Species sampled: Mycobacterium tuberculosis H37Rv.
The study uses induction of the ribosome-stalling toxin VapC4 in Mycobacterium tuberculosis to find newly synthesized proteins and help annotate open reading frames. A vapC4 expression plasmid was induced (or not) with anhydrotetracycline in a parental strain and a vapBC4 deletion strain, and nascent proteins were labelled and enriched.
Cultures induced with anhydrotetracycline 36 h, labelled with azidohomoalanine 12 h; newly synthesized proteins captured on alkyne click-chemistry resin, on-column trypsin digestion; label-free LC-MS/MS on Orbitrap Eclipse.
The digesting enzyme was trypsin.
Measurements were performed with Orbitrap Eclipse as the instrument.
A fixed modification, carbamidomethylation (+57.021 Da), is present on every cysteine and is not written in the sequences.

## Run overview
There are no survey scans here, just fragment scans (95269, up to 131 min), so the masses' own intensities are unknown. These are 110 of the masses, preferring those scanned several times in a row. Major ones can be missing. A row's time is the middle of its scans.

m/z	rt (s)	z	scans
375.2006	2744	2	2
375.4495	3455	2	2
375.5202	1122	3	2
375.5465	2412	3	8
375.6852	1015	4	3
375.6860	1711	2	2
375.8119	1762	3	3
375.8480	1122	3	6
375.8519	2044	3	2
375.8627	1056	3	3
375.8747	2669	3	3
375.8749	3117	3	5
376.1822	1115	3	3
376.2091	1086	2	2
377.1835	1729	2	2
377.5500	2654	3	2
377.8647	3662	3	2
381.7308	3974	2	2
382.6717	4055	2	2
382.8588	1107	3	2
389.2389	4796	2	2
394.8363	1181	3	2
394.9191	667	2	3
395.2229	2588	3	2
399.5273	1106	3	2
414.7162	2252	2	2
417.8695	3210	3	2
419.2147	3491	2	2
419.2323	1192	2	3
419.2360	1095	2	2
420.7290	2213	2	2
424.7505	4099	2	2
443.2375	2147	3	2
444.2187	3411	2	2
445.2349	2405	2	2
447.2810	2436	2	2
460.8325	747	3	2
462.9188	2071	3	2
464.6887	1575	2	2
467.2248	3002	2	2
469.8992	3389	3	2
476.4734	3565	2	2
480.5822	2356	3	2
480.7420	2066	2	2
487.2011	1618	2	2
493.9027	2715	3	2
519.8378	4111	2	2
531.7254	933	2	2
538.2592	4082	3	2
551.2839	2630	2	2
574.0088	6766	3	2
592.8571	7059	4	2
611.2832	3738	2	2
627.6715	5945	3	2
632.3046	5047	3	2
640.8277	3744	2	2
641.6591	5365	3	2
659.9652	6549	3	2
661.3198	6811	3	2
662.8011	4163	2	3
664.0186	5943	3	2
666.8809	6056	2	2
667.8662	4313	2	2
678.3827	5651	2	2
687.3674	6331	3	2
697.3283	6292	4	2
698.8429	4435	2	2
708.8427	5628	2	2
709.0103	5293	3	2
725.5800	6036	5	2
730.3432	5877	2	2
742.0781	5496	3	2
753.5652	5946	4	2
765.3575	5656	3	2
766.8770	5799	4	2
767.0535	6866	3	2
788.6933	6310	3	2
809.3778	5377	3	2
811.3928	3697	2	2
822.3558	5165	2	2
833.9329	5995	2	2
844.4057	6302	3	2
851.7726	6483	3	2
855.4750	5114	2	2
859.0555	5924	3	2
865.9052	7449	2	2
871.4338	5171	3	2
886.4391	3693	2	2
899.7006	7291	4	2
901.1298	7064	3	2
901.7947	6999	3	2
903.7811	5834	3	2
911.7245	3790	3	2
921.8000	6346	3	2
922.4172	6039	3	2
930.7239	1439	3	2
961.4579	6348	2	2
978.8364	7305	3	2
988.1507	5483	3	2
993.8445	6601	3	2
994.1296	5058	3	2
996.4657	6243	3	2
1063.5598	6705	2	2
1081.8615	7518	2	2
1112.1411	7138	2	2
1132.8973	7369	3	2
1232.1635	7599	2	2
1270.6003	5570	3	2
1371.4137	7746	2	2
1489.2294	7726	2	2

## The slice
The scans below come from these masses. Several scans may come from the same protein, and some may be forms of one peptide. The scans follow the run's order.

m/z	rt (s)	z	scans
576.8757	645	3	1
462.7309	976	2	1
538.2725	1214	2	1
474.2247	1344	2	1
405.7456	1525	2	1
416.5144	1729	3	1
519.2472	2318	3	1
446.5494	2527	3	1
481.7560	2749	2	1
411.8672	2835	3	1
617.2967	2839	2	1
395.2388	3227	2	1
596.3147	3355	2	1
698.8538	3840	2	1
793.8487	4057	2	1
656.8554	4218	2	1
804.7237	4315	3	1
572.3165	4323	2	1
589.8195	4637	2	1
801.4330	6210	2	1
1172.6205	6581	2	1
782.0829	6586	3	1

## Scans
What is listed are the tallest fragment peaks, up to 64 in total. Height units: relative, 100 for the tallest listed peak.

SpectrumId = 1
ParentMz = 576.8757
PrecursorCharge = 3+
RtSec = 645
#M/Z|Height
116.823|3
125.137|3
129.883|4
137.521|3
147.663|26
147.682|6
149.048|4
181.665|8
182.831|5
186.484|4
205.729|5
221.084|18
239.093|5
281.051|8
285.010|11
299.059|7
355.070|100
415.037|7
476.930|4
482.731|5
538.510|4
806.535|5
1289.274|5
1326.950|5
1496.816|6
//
Labelled peaks: none
Suggested sequence: not identified

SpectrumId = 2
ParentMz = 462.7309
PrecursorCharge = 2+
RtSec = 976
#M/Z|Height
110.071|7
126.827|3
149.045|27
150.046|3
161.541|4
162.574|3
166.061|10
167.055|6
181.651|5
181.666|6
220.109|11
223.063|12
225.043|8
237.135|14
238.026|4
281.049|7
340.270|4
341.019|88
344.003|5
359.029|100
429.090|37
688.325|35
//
Labelled peaks:
y6: 688.325
b2: 237.135
immonium H: 110.071
Suggested sequence: VHPETGER
Match confidence: 60%
Other candidates: none in contention
Source protein: Alpha-ketoglutarate-dependent sulfate ester dioxygenase (Rv3406, P9WKZ1), if the peptide is right

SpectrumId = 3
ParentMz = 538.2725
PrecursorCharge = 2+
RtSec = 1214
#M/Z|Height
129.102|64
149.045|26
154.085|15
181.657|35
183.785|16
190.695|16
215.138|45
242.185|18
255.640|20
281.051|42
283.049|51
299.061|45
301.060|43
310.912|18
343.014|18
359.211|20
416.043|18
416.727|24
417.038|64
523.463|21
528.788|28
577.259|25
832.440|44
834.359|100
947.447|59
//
Labelled peaks:
y5: 577.259
y8: 834.359
y9: 947.447
b2: 242.185
Suggested sequence: KLGAESEGER
Match confidence: 90%
Other candidates: none in contention
Source protein: Possible magnesium chelatase (Rv0958, P71552)

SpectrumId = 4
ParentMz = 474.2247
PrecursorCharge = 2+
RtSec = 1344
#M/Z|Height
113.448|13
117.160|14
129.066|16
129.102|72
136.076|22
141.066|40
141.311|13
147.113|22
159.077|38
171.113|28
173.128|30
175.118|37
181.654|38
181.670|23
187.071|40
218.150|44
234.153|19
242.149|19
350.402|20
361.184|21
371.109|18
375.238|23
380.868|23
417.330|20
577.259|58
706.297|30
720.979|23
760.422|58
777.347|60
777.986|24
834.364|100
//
Labelled peaks:
y1: 175.118
y3: 361.184
y5: 577.259
y6: 706.297
y7: 777.347
y8: 834.364
b2: 171.113
b3: 242.149
Suggested sequence: LGAESEGER
Match confidence: 99%
Other candidates: none in contention
Source protein: Possible magnesium chelatase (Rv0958, P71552)

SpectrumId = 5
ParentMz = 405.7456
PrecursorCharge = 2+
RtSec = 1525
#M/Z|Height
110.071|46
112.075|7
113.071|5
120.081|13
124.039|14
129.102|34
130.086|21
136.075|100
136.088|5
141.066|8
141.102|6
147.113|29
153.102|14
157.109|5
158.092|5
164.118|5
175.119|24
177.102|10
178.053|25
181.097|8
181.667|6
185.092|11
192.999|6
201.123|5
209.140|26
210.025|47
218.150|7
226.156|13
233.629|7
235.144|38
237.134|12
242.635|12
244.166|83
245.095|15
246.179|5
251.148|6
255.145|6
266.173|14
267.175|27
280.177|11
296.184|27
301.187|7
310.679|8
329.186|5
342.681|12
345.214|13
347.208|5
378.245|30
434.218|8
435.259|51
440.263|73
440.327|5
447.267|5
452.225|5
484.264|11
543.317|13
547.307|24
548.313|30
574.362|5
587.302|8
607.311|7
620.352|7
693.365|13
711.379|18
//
Labelled peaks:
y1: 147.113
y2: 246.179
y6: 574.362
b2: 237.134
b5: 452.225
y1-H2O: 129.102
y1-NH3: 130.086
b5-H2O: 434.218
a2: 209.140
a3: 280.177
immonium H: 110.071
Suggested sequence: HVAGSIVK
Match confidence: 95%
Other candidates: none in contention
Source protein: Ribonuclease P protein component (rnpA, P9WGZ3)

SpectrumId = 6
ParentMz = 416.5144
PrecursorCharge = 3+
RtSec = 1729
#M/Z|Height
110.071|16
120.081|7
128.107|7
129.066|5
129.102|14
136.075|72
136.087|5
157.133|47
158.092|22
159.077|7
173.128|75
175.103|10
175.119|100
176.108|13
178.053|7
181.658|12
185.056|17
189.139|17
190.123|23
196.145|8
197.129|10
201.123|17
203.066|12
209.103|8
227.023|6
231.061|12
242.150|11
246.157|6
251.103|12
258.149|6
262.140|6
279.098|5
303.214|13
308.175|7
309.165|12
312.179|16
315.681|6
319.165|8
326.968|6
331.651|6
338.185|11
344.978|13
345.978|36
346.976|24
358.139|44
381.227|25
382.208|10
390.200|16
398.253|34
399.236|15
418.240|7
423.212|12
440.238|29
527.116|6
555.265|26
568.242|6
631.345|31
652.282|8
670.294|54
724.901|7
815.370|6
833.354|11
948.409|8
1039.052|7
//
Labelled peaks:
y1: 175.119
y2: 312.179
y3: 440.238
y4: 555.265
y5: 670.294
y6: 833.354
y1-NH3: 158.092
y3-NH3: 423.212
y5-H2O: 652.282
a2: 157.133
immonium H: 110.071
immonium Y: 136.075
Suggested sequence: AIDDYDDQHR
Match confidence: 99%
Other candidates: none in contention
Source protein: Alpha-ketoglutarate-dependent sulfate ester dioxygenase (Rv3406, P9WKZ1)

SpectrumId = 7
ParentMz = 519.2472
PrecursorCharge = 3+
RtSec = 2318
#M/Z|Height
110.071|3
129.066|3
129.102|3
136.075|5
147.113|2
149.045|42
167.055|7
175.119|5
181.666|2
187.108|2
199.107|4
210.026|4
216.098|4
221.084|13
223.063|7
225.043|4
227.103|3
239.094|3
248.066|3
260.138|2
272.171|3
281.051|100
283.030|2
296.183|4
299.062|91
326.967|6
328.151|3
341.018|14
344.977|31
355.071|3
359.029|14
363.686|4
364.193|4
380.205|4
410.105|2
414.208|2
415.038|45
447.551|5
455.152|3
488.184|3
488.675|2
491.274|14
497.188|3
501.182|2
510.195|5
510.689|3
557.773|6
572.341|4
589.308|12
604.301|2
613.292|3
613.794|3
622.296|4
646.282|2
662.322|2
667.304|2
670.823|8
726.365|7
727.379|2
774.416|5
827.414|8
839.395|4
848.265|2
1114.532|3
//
Labelled peaks:
y1: 175.119
y6: 589.308
y7: 726.365
y7++: 363.686
y8: 827.414
y8++: 414.208
y10: 1114.532
y10++: 557.773
y11++: 622.296
y12++: 670.823
y12+++: 447.551
b2: 216.098
y11-H2O++: 613.292
immonium H: 110.071
y11-H2O++ 13C: 613.794
Suggested sequence: TNPETWTHGSAAQR
Match confidence: 90%
Other candidates: none in contention
Source protein: Uncharacterized protein Rv2575 (Rv2575, P9WL85)

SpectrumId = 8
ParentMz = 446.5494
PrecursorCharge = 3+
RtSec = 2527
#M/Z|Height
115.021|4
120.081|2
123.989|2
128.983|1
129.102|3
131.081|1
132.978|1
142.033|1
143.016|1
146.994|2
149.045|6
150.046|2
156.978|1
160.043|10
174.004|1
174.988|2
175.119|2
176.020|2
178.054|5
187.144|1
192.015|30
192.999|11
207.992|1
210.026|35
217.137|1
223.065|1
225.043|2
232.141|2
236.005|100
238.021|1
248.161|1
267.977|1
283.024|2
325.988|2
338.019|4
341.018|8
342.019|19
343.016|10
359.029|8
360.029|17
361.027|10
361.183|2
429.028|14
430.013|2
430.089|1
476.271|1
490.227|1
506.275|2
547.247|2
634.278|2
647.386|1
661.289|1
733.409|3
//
Labelled peaks:
y1: 175.119
y2: 232.141
y3: 361.183
y4: 490.227
y5: 547.247
y6: 634.278
immonium F: 120.081
Suggested sequence: GKLEFESGEEGR
Match confidence: 90%
Other candidates: none in contention
Source protein: Possible magnesium chelatase (Rv0958, P71552)

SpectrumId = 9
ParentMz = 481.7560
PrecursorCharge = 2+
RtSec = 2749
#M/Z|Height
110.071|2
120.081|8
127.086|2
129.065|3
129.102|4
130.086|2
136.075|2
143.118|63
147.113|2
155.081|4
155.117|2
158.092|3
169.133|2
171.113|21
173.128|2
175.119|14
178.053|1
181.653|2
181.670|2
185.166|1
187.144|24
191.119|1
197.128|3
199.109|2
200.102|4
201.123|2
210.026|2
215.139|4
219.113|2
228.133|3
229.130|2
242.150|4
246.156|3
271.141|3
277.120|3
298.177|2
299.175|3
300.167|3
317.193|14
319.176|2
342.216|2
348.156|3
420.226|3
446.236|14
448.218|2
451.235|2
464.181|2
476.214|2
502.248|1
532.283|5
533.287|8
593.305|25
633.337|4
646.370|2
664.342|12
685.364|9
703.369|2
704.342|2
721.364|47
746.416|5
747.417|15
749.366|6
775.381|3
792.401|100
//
Labelled peaks:
y1: 175.119
y2: 246.156
y3: 317.193
y4: 446.236
y5: 593.305
y6: 664.342
y7: 721.364
y8: 792.401
b2: 171.113
b3: 242.150
b4: 299.175
y1-NH3: 158.092
y2-NH3: 229.130
y3-NH3: 300.167
y7-NH3: 704.342
y8-NH3: 775.381
a2: 143.118
internal AG: 129.065
internal AF-CO: 191.119
internal AGA: 200.102
internal AF: 219.113
internal VAG: 228.133
internal FE: 277.120
internal AFE: 348.156
immonium F: 120.081
Suggested sequence: AVAGAFEAAR
Match confidence: 99%
Other candidates: none in contention
Source protein: Uncharacterized PPE family protein PPE40 (PPE40, P9WHZ7)

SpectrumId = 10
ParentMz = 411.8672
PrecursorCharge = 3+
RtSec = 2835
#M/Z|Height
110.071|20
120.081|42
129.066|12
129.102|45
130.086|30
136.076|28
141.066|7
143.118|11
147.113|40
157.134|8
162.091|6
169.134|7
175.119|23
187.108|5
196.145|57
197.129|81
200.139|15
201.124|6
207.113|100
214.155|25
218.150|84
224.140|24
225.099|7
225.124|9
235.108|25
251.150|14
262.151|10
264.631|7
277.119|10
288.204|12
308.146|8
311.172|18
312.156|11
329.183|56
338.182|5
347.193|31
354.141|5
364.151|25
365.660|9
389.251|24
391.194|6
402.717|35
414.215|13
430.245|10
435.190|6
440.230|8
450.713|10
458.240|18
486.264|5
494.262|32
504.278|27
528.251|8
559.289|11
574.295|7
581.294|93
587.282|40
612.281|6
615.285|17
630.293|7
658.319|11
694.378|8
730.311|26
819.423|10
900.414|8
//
Labelled peaks:
y1: 175.119
y2: 262.151
y4: 528.251
y4++: 264.631
y5: 615.285
y5++: 308.146
y6: 730.311
y6++: 365.660
y8: 900.414
y8++: 450.713
b2: 235.108
b4: 391.194
b5: 504.278
b5-H2O: 486.264
a2: 207.113
internal SHE: 354.141
immonium H: 110.071
immonium F: 120.081
Suggested sequence: SFVGLDSHESR
Match confidence: 99%
Other candidates: none in contention
Source protein: Alpha-ketoglutarate-dependent sulfate ester dioxygenase (Rv3406, P9WKZ1)
Likely also present: YLHSEVDTLR, 3+, precursor 411.55. Ions: y2 288.204, y3 389.251, b3 414.215, b5 630.293, y7 819.423

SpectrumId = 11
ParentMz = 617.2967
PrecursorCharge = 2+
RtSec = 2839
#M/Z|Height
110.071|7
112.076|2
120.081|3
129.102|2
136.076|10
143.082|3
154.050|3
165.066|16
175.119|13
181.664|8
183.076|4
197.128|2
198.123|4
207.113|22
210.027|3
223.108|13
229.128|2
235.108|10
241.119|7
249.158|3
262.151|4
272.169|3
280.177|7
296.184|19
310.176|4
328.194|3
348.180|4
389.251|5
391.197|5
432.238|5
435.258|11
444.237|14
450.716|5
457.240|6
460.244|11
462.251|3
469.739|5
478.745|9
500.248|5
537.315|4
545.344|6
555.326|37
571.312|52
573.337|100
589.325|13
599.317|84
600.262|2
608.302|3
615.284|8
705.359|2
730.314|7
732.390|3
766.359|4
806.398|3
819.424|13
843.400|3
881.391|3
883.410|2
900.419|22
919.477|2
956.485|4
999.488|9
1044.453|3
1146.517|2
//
Same neutral mass as scan 10, at another charge and at about the same time. The peaks in common include that scan's b2, b4, y1, y2, y5, y6, y8 and y8++.
Labelled peaks:
y1: 175.119
y2: 262.151
y5: 615.284
y6: 730.314
y8: 900.419
y8++: 450.716
y9: 999.488
y9++: 500.248
b2: 235.108
b4: 391.197
b8: 843.400
a2: 207.113
immonium H: 110.071
immonium F: 120.081
Suggested sequence: SFVGLDSHESR
Match confidence: 99%
Other candidates: none in contention
Source protein: Alpha-ketoglutarate-dependent sulfate ester dioxygenase (Rv3406, P9WKZ1)

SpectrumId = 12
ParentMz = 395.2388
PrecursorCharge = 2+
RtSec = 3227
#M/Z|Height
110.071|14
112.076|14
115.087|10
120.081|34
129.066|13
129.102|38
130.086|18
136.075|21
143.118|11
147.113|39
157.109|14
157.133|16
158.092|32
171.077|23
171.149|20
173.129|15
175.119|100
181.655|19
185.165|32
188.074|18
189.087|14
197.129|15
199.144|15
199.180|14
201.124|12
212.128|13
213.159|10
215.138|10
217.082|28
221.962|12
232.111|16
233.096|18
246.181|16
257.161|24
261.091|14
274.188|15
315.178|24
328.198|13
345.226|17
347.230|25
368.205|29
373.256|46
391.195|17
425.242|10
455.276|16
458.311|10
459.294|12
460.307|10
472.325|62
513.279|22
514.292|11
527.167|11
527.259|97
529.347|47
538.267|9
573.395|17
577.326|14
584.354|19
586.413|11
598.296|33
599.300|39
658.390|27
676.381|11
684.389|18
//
Labelled peaks:
y1: 147.113
y2: 246.181
y3: 347.230
y4: 460.307
y5: 573.395
b2: 217.082
y1-H2O: 129.102
y1-NH3: 130.086
b4-H2O: 425.242
a2: 189.087
Suggested sequence: TDLITVK
Match confidence: 90%
Other candidates: none in contention
Source protein: Alpha-ketoglutarate-dependent sulfate ester dioxygenase (Rv3406, P9WKZ1)

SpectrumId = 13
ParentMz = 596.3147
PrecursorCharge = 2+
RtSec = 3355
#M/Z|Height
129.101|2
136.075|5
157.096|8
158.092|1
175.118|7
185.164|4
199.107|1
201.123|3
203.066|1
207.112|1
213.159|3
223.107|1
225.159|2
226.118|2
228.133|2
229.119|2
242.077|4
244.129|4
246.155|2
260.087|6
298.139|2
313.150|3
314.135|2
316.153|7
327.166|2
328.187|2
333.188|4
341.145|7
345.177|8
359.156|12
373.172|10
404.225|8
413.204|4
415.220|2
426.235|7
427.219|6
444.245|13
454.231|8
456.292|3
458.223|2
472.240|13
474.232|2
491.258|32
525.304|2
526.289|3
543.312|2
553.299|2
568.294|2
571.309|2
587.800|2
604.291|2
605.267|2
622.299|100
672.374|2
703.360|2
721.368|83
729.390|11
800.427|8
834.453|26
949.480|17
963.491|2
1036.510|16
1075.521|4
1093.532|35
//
Labelled peaks:
y1: 175.118
y2: 246.155
y4: 456.292
y6: 672.374
y7: 729.390
y8: 800.427
y9: 963.491
b3: 228.133
y1-NH3: 158.092
immonium Y: 136.075
Suggested sequence: GGLYAGSEPIAR as its M+1 isotope
Match confidence: 85%
Other candidates: none in contention
Source protein: Antitoxin VapB26 (vapB26, O53778)

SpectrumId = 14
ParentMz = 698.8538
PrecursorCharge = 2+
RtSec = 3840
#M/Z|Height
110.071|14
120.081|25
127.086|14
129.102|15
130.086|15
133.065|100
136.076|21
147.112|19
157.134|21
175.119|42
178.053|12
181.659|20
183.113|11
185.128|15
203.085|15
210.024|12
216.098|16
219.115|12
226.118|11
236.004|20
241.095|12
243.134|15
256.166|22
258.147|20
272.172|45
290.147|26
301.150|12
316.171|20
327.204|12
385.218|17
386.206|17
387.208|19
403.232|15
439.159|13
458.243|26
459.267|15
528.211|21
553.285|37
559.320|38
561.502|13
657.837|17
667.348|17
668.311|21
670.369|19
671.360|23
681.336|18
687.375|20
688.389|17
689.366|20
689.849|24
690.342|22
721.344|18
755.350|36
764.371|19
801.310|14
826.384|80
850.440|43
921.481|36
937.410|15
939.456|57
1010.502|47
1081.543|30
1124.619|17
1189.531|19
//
Labelled peaks:
y1: 175.119
y5: 553.285
y6: 668.311
y7: 755.350
y8: 826.384
y9: 939.456
y10: 1010.502
y11: 1081.543
b2: 203.085
b3: 316.171
b4: 387.208
b5: 458.243
parent-H2O++: 689.849
parent-NH3++: 690.342
internal ALA: 256.166
internal ALAA: 327.204
immonium H: 110.071
Suggested sequence: MALAALASDSPHGR
Match confidence: 99%
Other candidates: none in contention
Source protein: Putative gluconeogenesis factor (Rv1422, P9WMU5)

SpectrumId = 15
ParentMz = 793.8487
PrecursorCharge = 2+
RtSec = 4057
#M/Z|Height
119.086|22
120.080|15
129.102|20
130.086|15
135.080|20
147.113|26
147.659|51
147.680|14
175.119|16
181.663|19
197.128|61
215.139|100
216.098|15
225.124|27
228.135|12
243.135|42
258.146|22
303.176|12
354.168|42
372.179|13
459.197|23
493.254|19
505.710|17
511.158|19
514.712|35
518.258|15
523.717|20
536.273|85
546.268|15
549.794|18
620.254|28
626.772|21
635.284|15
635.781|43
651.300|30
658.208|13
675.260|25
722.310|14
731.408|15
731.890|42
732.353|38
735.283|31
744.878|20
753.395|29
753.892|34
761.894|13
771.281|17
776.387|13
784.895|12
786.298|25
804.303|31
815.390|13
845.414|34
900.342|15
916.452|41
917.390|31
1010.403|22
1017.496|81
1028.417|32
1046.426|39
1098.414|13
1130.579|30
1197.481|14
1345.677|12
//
Labelled peaks: none
Suggested sequence: none found

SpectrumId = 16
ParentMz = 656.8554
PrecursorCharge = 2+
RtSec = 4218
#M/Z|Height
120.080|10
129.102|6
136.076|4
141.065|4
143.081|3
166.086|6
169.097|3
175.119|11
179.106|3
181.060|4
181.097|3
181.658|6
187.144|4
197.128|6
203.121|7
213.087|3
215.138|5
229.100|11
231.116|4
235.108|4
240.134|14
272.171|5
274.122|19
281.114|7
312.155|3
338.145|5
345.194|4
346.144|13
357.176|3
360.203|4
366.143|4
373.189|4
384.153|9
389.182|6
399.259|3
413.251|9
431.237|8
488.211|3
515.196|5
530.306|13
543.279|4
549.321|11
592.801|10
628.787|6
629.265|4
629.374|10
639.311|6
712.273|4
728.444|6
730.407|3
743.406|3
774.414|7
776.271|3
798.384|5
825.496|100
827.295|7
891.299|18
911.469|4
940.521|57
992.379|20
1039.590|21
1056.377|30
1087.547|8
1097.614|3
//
Labelled peaks:
y1: 175.119
y3: 360.203
y4: 431.237
y5: 530.306
y6: 629.374
y7: 728.444
y8: 825.496
y8++: 413.251
y9: 940.521
y10: 1039.590
b2: 143.081
b3: 274.122
b4: 373.189
a4: 345.194
internal PV: 197.128
internal MV-CO: 203.121
internal DP: 213.087
internal MV: 231.116
internal VDP: 312.155
internal MVD: 346.144
Suggested sequence: AAMVDPVVVAANR
Match confidence: 99%
Other candidates: none in contention
Source protein: Uncharacterized PPE family protein PPE40 (PPE40, P9WHZ7)

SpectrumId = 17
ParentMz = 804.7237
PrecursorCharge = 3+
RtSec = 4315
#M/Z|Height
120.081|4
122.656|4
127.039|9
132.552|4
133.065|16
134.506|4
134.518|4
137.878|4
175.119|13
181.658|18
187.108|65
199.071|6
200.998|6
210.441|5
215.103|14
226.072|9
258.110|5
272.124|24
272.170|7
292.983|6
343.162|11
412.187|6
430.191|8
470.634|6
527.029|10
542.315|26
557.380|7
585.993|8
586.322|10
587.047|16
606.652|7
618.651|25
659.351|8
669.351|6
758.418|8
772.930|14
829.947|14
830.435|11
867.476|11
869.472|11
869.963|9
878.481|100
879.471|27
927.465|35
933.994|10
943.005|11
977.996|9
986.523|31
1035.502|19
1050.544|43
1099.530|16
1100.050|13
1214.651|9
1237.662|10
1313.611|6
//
Labelled peaks:
y1: 175.119
y2: 272.170
y5: 542.315
y8: 867.476
y11: 1237.662
y17++: 927.465
y19++: 1035.502
y21++: 1099.530
b2: 215.103
b3: 272.124
b4: 343.162
b5: 430.191
y16-H3PO4++: 829.947
y17-H3PO4++: 878.481
y18-H3PO4++: 943.005
y19-H3PO4++: 986.523
y21-H3PO4++: 1050.544
b5-H2O: 412.187
a2: 187.108
internal QE: 258.110
Suggested sequence: DVGASEPPVAAT(ph)QEIPIDGGRPR
Match confidence: 90%
Other candidates: none in contention
Source protein: Putative gluconeogenesis factor (Rv1422, P9WMU5)

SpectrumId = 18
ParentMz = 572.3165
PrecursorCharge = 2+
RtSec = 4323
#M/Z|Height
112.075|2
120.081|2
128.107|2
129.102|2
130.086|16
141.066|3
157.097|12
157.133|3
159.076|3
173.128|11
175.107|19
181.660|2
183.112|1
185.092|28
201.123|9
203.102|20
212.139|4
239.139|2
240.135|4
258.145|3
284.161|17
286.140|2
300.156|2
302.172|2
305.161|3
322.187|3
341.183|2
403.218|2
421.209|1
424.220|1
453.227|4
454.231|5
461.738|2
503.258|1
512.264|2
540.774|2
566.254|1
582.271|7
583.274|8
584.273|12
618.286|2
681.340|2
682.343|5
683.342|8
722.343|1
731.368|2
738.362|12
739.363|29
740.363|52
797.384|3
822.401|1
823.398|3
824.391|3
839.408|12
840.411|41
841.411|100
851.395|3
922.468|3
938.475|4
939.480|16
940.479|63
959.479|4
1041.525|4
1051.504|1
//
Labelled peaks: none
Suggested sequence: no reliable match
A peptide near this m/z would explain some peaks: AIDLIDEAGAR, 2+, precursor 572.30. Ions: b3 300.156, y5 503.258, y6 618.286, y7 731.368, y9 959.479

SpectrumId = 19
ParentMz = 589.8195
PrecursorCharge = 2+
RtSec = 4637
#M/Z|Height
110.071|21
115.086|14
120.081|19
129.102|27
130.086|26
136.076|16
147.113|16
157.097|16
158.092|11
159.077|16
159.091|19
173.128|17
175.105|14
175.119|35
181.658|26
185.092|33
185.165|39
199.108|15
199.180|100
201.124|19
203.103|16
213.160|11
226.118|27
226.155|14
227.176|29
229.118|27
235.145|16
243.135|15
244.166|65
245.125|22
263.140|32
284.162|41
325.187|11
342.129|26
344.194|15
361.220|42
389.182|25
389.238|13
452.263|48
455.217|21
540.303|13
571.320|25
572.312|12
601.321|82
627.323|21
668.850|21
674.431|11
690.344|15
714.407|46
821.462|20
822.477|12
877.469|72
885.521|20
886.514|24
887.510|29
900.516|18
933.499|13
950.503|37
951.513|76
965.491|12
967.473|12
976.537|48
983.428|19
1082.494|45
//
Labelled peaks:
y1: 147.113
y3: 389.238
y5: 601.321
y6: 714.407
y7: 877.469
y8: 976.537
b2: 203.103
y1-H2O: 129.102
y1-NH3: 130.086
b2-H2O: 185.092
b3-H2O: 284.162
a2: 175.105
internal PDE: 342.129
internal LPDE: 455.217
immonium Y: 136.076
Suggested sequence: TTVYLPDELK
Match confidence: 99%
Other candidates: none in contention
Source protein: Antitoxin VapB26 (vapB26, O53778)

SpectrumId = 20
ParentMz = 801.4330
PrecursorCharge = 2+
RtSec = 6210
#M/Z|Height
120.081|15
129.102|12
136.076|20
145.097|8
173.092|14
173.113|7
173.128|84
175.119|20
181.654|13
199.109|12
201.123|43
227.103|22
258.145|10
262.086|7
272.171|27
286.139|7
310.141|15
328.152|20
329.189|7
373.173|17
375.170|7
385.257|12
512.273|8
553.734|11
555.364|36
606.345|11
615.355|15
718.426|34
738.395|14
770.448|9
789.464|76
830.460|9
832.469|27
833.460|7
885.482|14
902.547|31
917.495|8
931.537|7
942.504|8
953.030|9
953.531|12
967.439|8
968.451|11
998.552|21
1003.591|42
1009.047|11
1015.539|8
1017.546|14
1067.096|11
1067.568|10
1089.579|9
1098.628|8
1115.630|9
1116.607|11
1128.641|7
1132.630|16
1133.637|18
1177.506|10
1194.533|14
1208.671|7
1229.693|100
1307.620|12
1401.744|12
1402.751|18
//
Labelled peaks:
y1: 175.119
y2: 272.171
y3: 385.257
y5: 555.364
y6: 718.426
y7: 789.464
y8: 902.547
y9: 1003.591
y10: 1132.630
y11: 1229.693
y11++: 615.355
y13: 1401.744
b2: 201.123
b3: 258.145
b4: 373.173
y11-H2O++: 606.345
a2: 173.128
internal PE-CO: 199.109
internal PE: 227.103
internal LGD: 286.139
internal PET-H2O: 310.141
internal PET: 328.152
internal PETIA: 512.273
immonium Y: 136.076
y10 13C: 1133.637
y13 13C: 1402.751
Suggested sequence: SLGDPETIAYGLIPR
Match confidence: 99%
Other candidates: none in contention
Source protein: Possible magnesium chelatase (Rv0958, P71552)

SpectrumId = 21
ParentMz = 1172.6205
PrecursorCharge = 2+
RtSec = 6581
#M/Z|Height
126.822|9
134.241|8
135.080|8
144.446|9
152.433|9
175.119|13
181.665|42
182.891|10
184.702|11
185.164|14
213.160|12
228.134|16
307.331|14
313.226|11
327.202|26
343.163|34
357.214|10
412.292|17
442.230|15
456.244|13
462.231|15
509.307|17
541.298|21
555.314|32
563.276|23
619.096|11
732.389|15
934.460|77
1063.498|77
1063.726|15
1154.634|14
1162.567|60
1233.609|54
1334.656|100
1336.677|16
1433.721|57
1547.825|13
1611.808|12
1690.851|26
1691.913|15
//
Labelled peaks:
y1: 175.119
y4: 462.231
y5: 563.276
y10: 934.460
y11: 1063.498
y12: 1162.567
y13: 1233.609
y14: 1334.656
y15: 1433.721
y18: 1690.851
b2: 213.160
b4: 327.202
b6: 555.314
a2: 185.164
internal LGG: 228.134
internal GGID: 343.163
internal VGSL: 357.214
Suggested sequence: VLGGIDVGSLVTAVEGGSAVTTGER
Match confidence: 99%
Other candidates: none in contention
Source protein: Possible magnesium chelatase (Rv0958, P71552)

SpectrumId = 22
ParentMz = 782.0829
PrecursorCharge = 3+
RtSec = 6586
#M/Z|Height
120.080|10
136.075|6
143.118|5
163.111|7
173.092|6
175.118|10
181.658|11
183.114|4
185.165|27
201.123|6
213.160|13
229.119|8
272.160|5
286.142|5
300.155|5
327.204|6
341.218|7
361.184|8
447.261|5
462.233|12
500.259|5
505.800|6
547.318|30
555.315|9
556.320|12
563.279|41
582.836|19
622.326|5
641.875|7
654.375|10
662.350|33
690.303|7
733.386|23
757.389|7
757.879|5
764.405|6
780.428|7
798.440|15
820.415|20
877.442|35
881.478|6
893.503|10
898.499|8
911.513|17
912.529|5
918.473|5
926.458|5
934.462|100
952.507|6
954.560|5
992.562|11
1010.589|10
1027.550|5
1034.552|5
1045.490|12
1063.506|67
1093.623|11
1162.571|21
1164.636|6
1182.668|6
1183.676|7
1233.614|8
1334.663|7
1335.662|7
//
The same neutral mass as scan 21, at another charge and at about the same time. The peaks in common include scan 21's y1, y4, y5, y10, y11, y12, y13 and y14.
Labelled peaks:
y1: 175.118
y3: 361.184
y4: 462.233
y5: 563.279
y6: 662.350
y7: 733.386
y8: 820.415
y9: 877.442
y10: 934.462
y11: 1063.506
y12: 1162.571
y13: 1233.614
y14: 1334.663
b2: 213.160
b4: 327.204
b6: 555.315
b7: 654.375
b9: 798.440
b10: 911.513
b11: 1010.589
b13: 1182.668
y11-H2O: 1045.490
b9-H2O: 780.428
b10-H2O: 893.503
b12-H2O: 1093.623
a2: 185.165
internal TA: 173.092
internal SL-H2O: 183.114
internal SL: 201.123
internal ID: 229.119
internal VTA: 272.160
internal GID: 286.142
internal AVE: 300.155
internal LGGI: 341.218
b13 13C: 1183.676
y14 13C: 1335.662
Suggested sequence: VLGGIDVGSLVTAVEGGSAVTTGER
Match confidence: 99%
Other candidates: none in contention
Source protein: Possible magnesium chelatase (Rv0958, P71552)

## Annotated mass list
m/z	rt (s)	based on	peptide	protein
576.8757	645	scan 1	unknown	-
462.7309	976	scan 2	VHPETGER (uncertain)	Rv3406, if the peptide is right
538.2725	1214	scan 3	KLGAESEGER	Possible magnesium chelatase (P71552)
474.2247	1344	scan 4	LGAESEGER	Possible magnesium chelatase (P71552)
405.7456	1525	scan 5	HVAGSIVK	rnpA
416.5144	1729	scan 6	AIDDYDDQHR	Rv3406
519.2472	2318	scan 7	TNPETWTHGSAAQR	Rv2575
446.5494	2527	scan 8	GKLEFESGEEGR	Possible magnesium chelatase (P71552)
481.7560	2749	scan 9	AVAGAFEAAR	PPE40
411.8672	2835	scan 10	SFVGLDSHESR	Rv3406
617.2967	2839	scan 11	SFVGLDSHESR	Rv3406
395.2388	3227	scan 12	TDLITVK	Rv3406
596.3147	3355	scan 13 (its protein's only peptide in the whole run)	GGLYAGSEPIAR as its M+1 isotope	vapB26 (rests on one peptide)
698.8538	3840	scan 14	MALAALASDSPHGR	Rv1422
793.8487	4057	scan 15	unknown	-
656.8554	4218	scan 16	AAMVDPVVVAANR	PPE40
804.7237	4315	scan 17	DVGASEPPVAAT(ph)QEIPIDGGRPR	Rv1422
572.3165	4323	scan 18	unknown	-
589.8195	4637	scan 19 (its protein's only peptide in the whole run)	TTVYLPDELK	vapB26 (rests on one peptide)
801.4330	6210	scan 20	SLGDPETIAYGLIPR	Possible magnesium chelatase (P71552)
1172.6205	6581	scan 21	VLGGIDVGSLVTAVEGGSAVTTGER	Possible magnesium chelatase (P71552)
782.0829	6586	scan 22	VLGGIDVGSLVTAVEGGSAVTTGER	Possible magnesium chelatase (P71552)

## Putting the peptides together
- Scans 3, 4, 8, 20, 21 and 22: 5 peptides of Possible magnesium chelatase (Rv0958, P71552). These scans cover residues 161-175, 344-355, 375-399 and 421-430 of its 459 residues.
- Scans 6, 10, 11 and 12: 3 peptides of Alpha-ketoglutarate-dependent sulfate ester dioxygenase (Rv3406, P9WKZ1). These scans cover residues 2-8, 206-216 and 254-263 of its 295 residues. Scan 2 may belong here too.
- Scans 9 and 16: 2 peptides of Uncharacterized PPE family protein PPE40 (PPE40, P9WHZ7). These scans cover residues 96-118 of its 615 residues.
- Scans 13 and 19: 2 peptides of Antitoxin VapB26 (vapB26, O53778). These scans cover residues 4-13 and 48-59 of its 71 residues.
- Scans 14 and 17: 2 peptides of Putative gluconeogenesis factor (Rv1422, P9WMU5). These scans cover residues 58-71 and 314-336 of its 342 residues.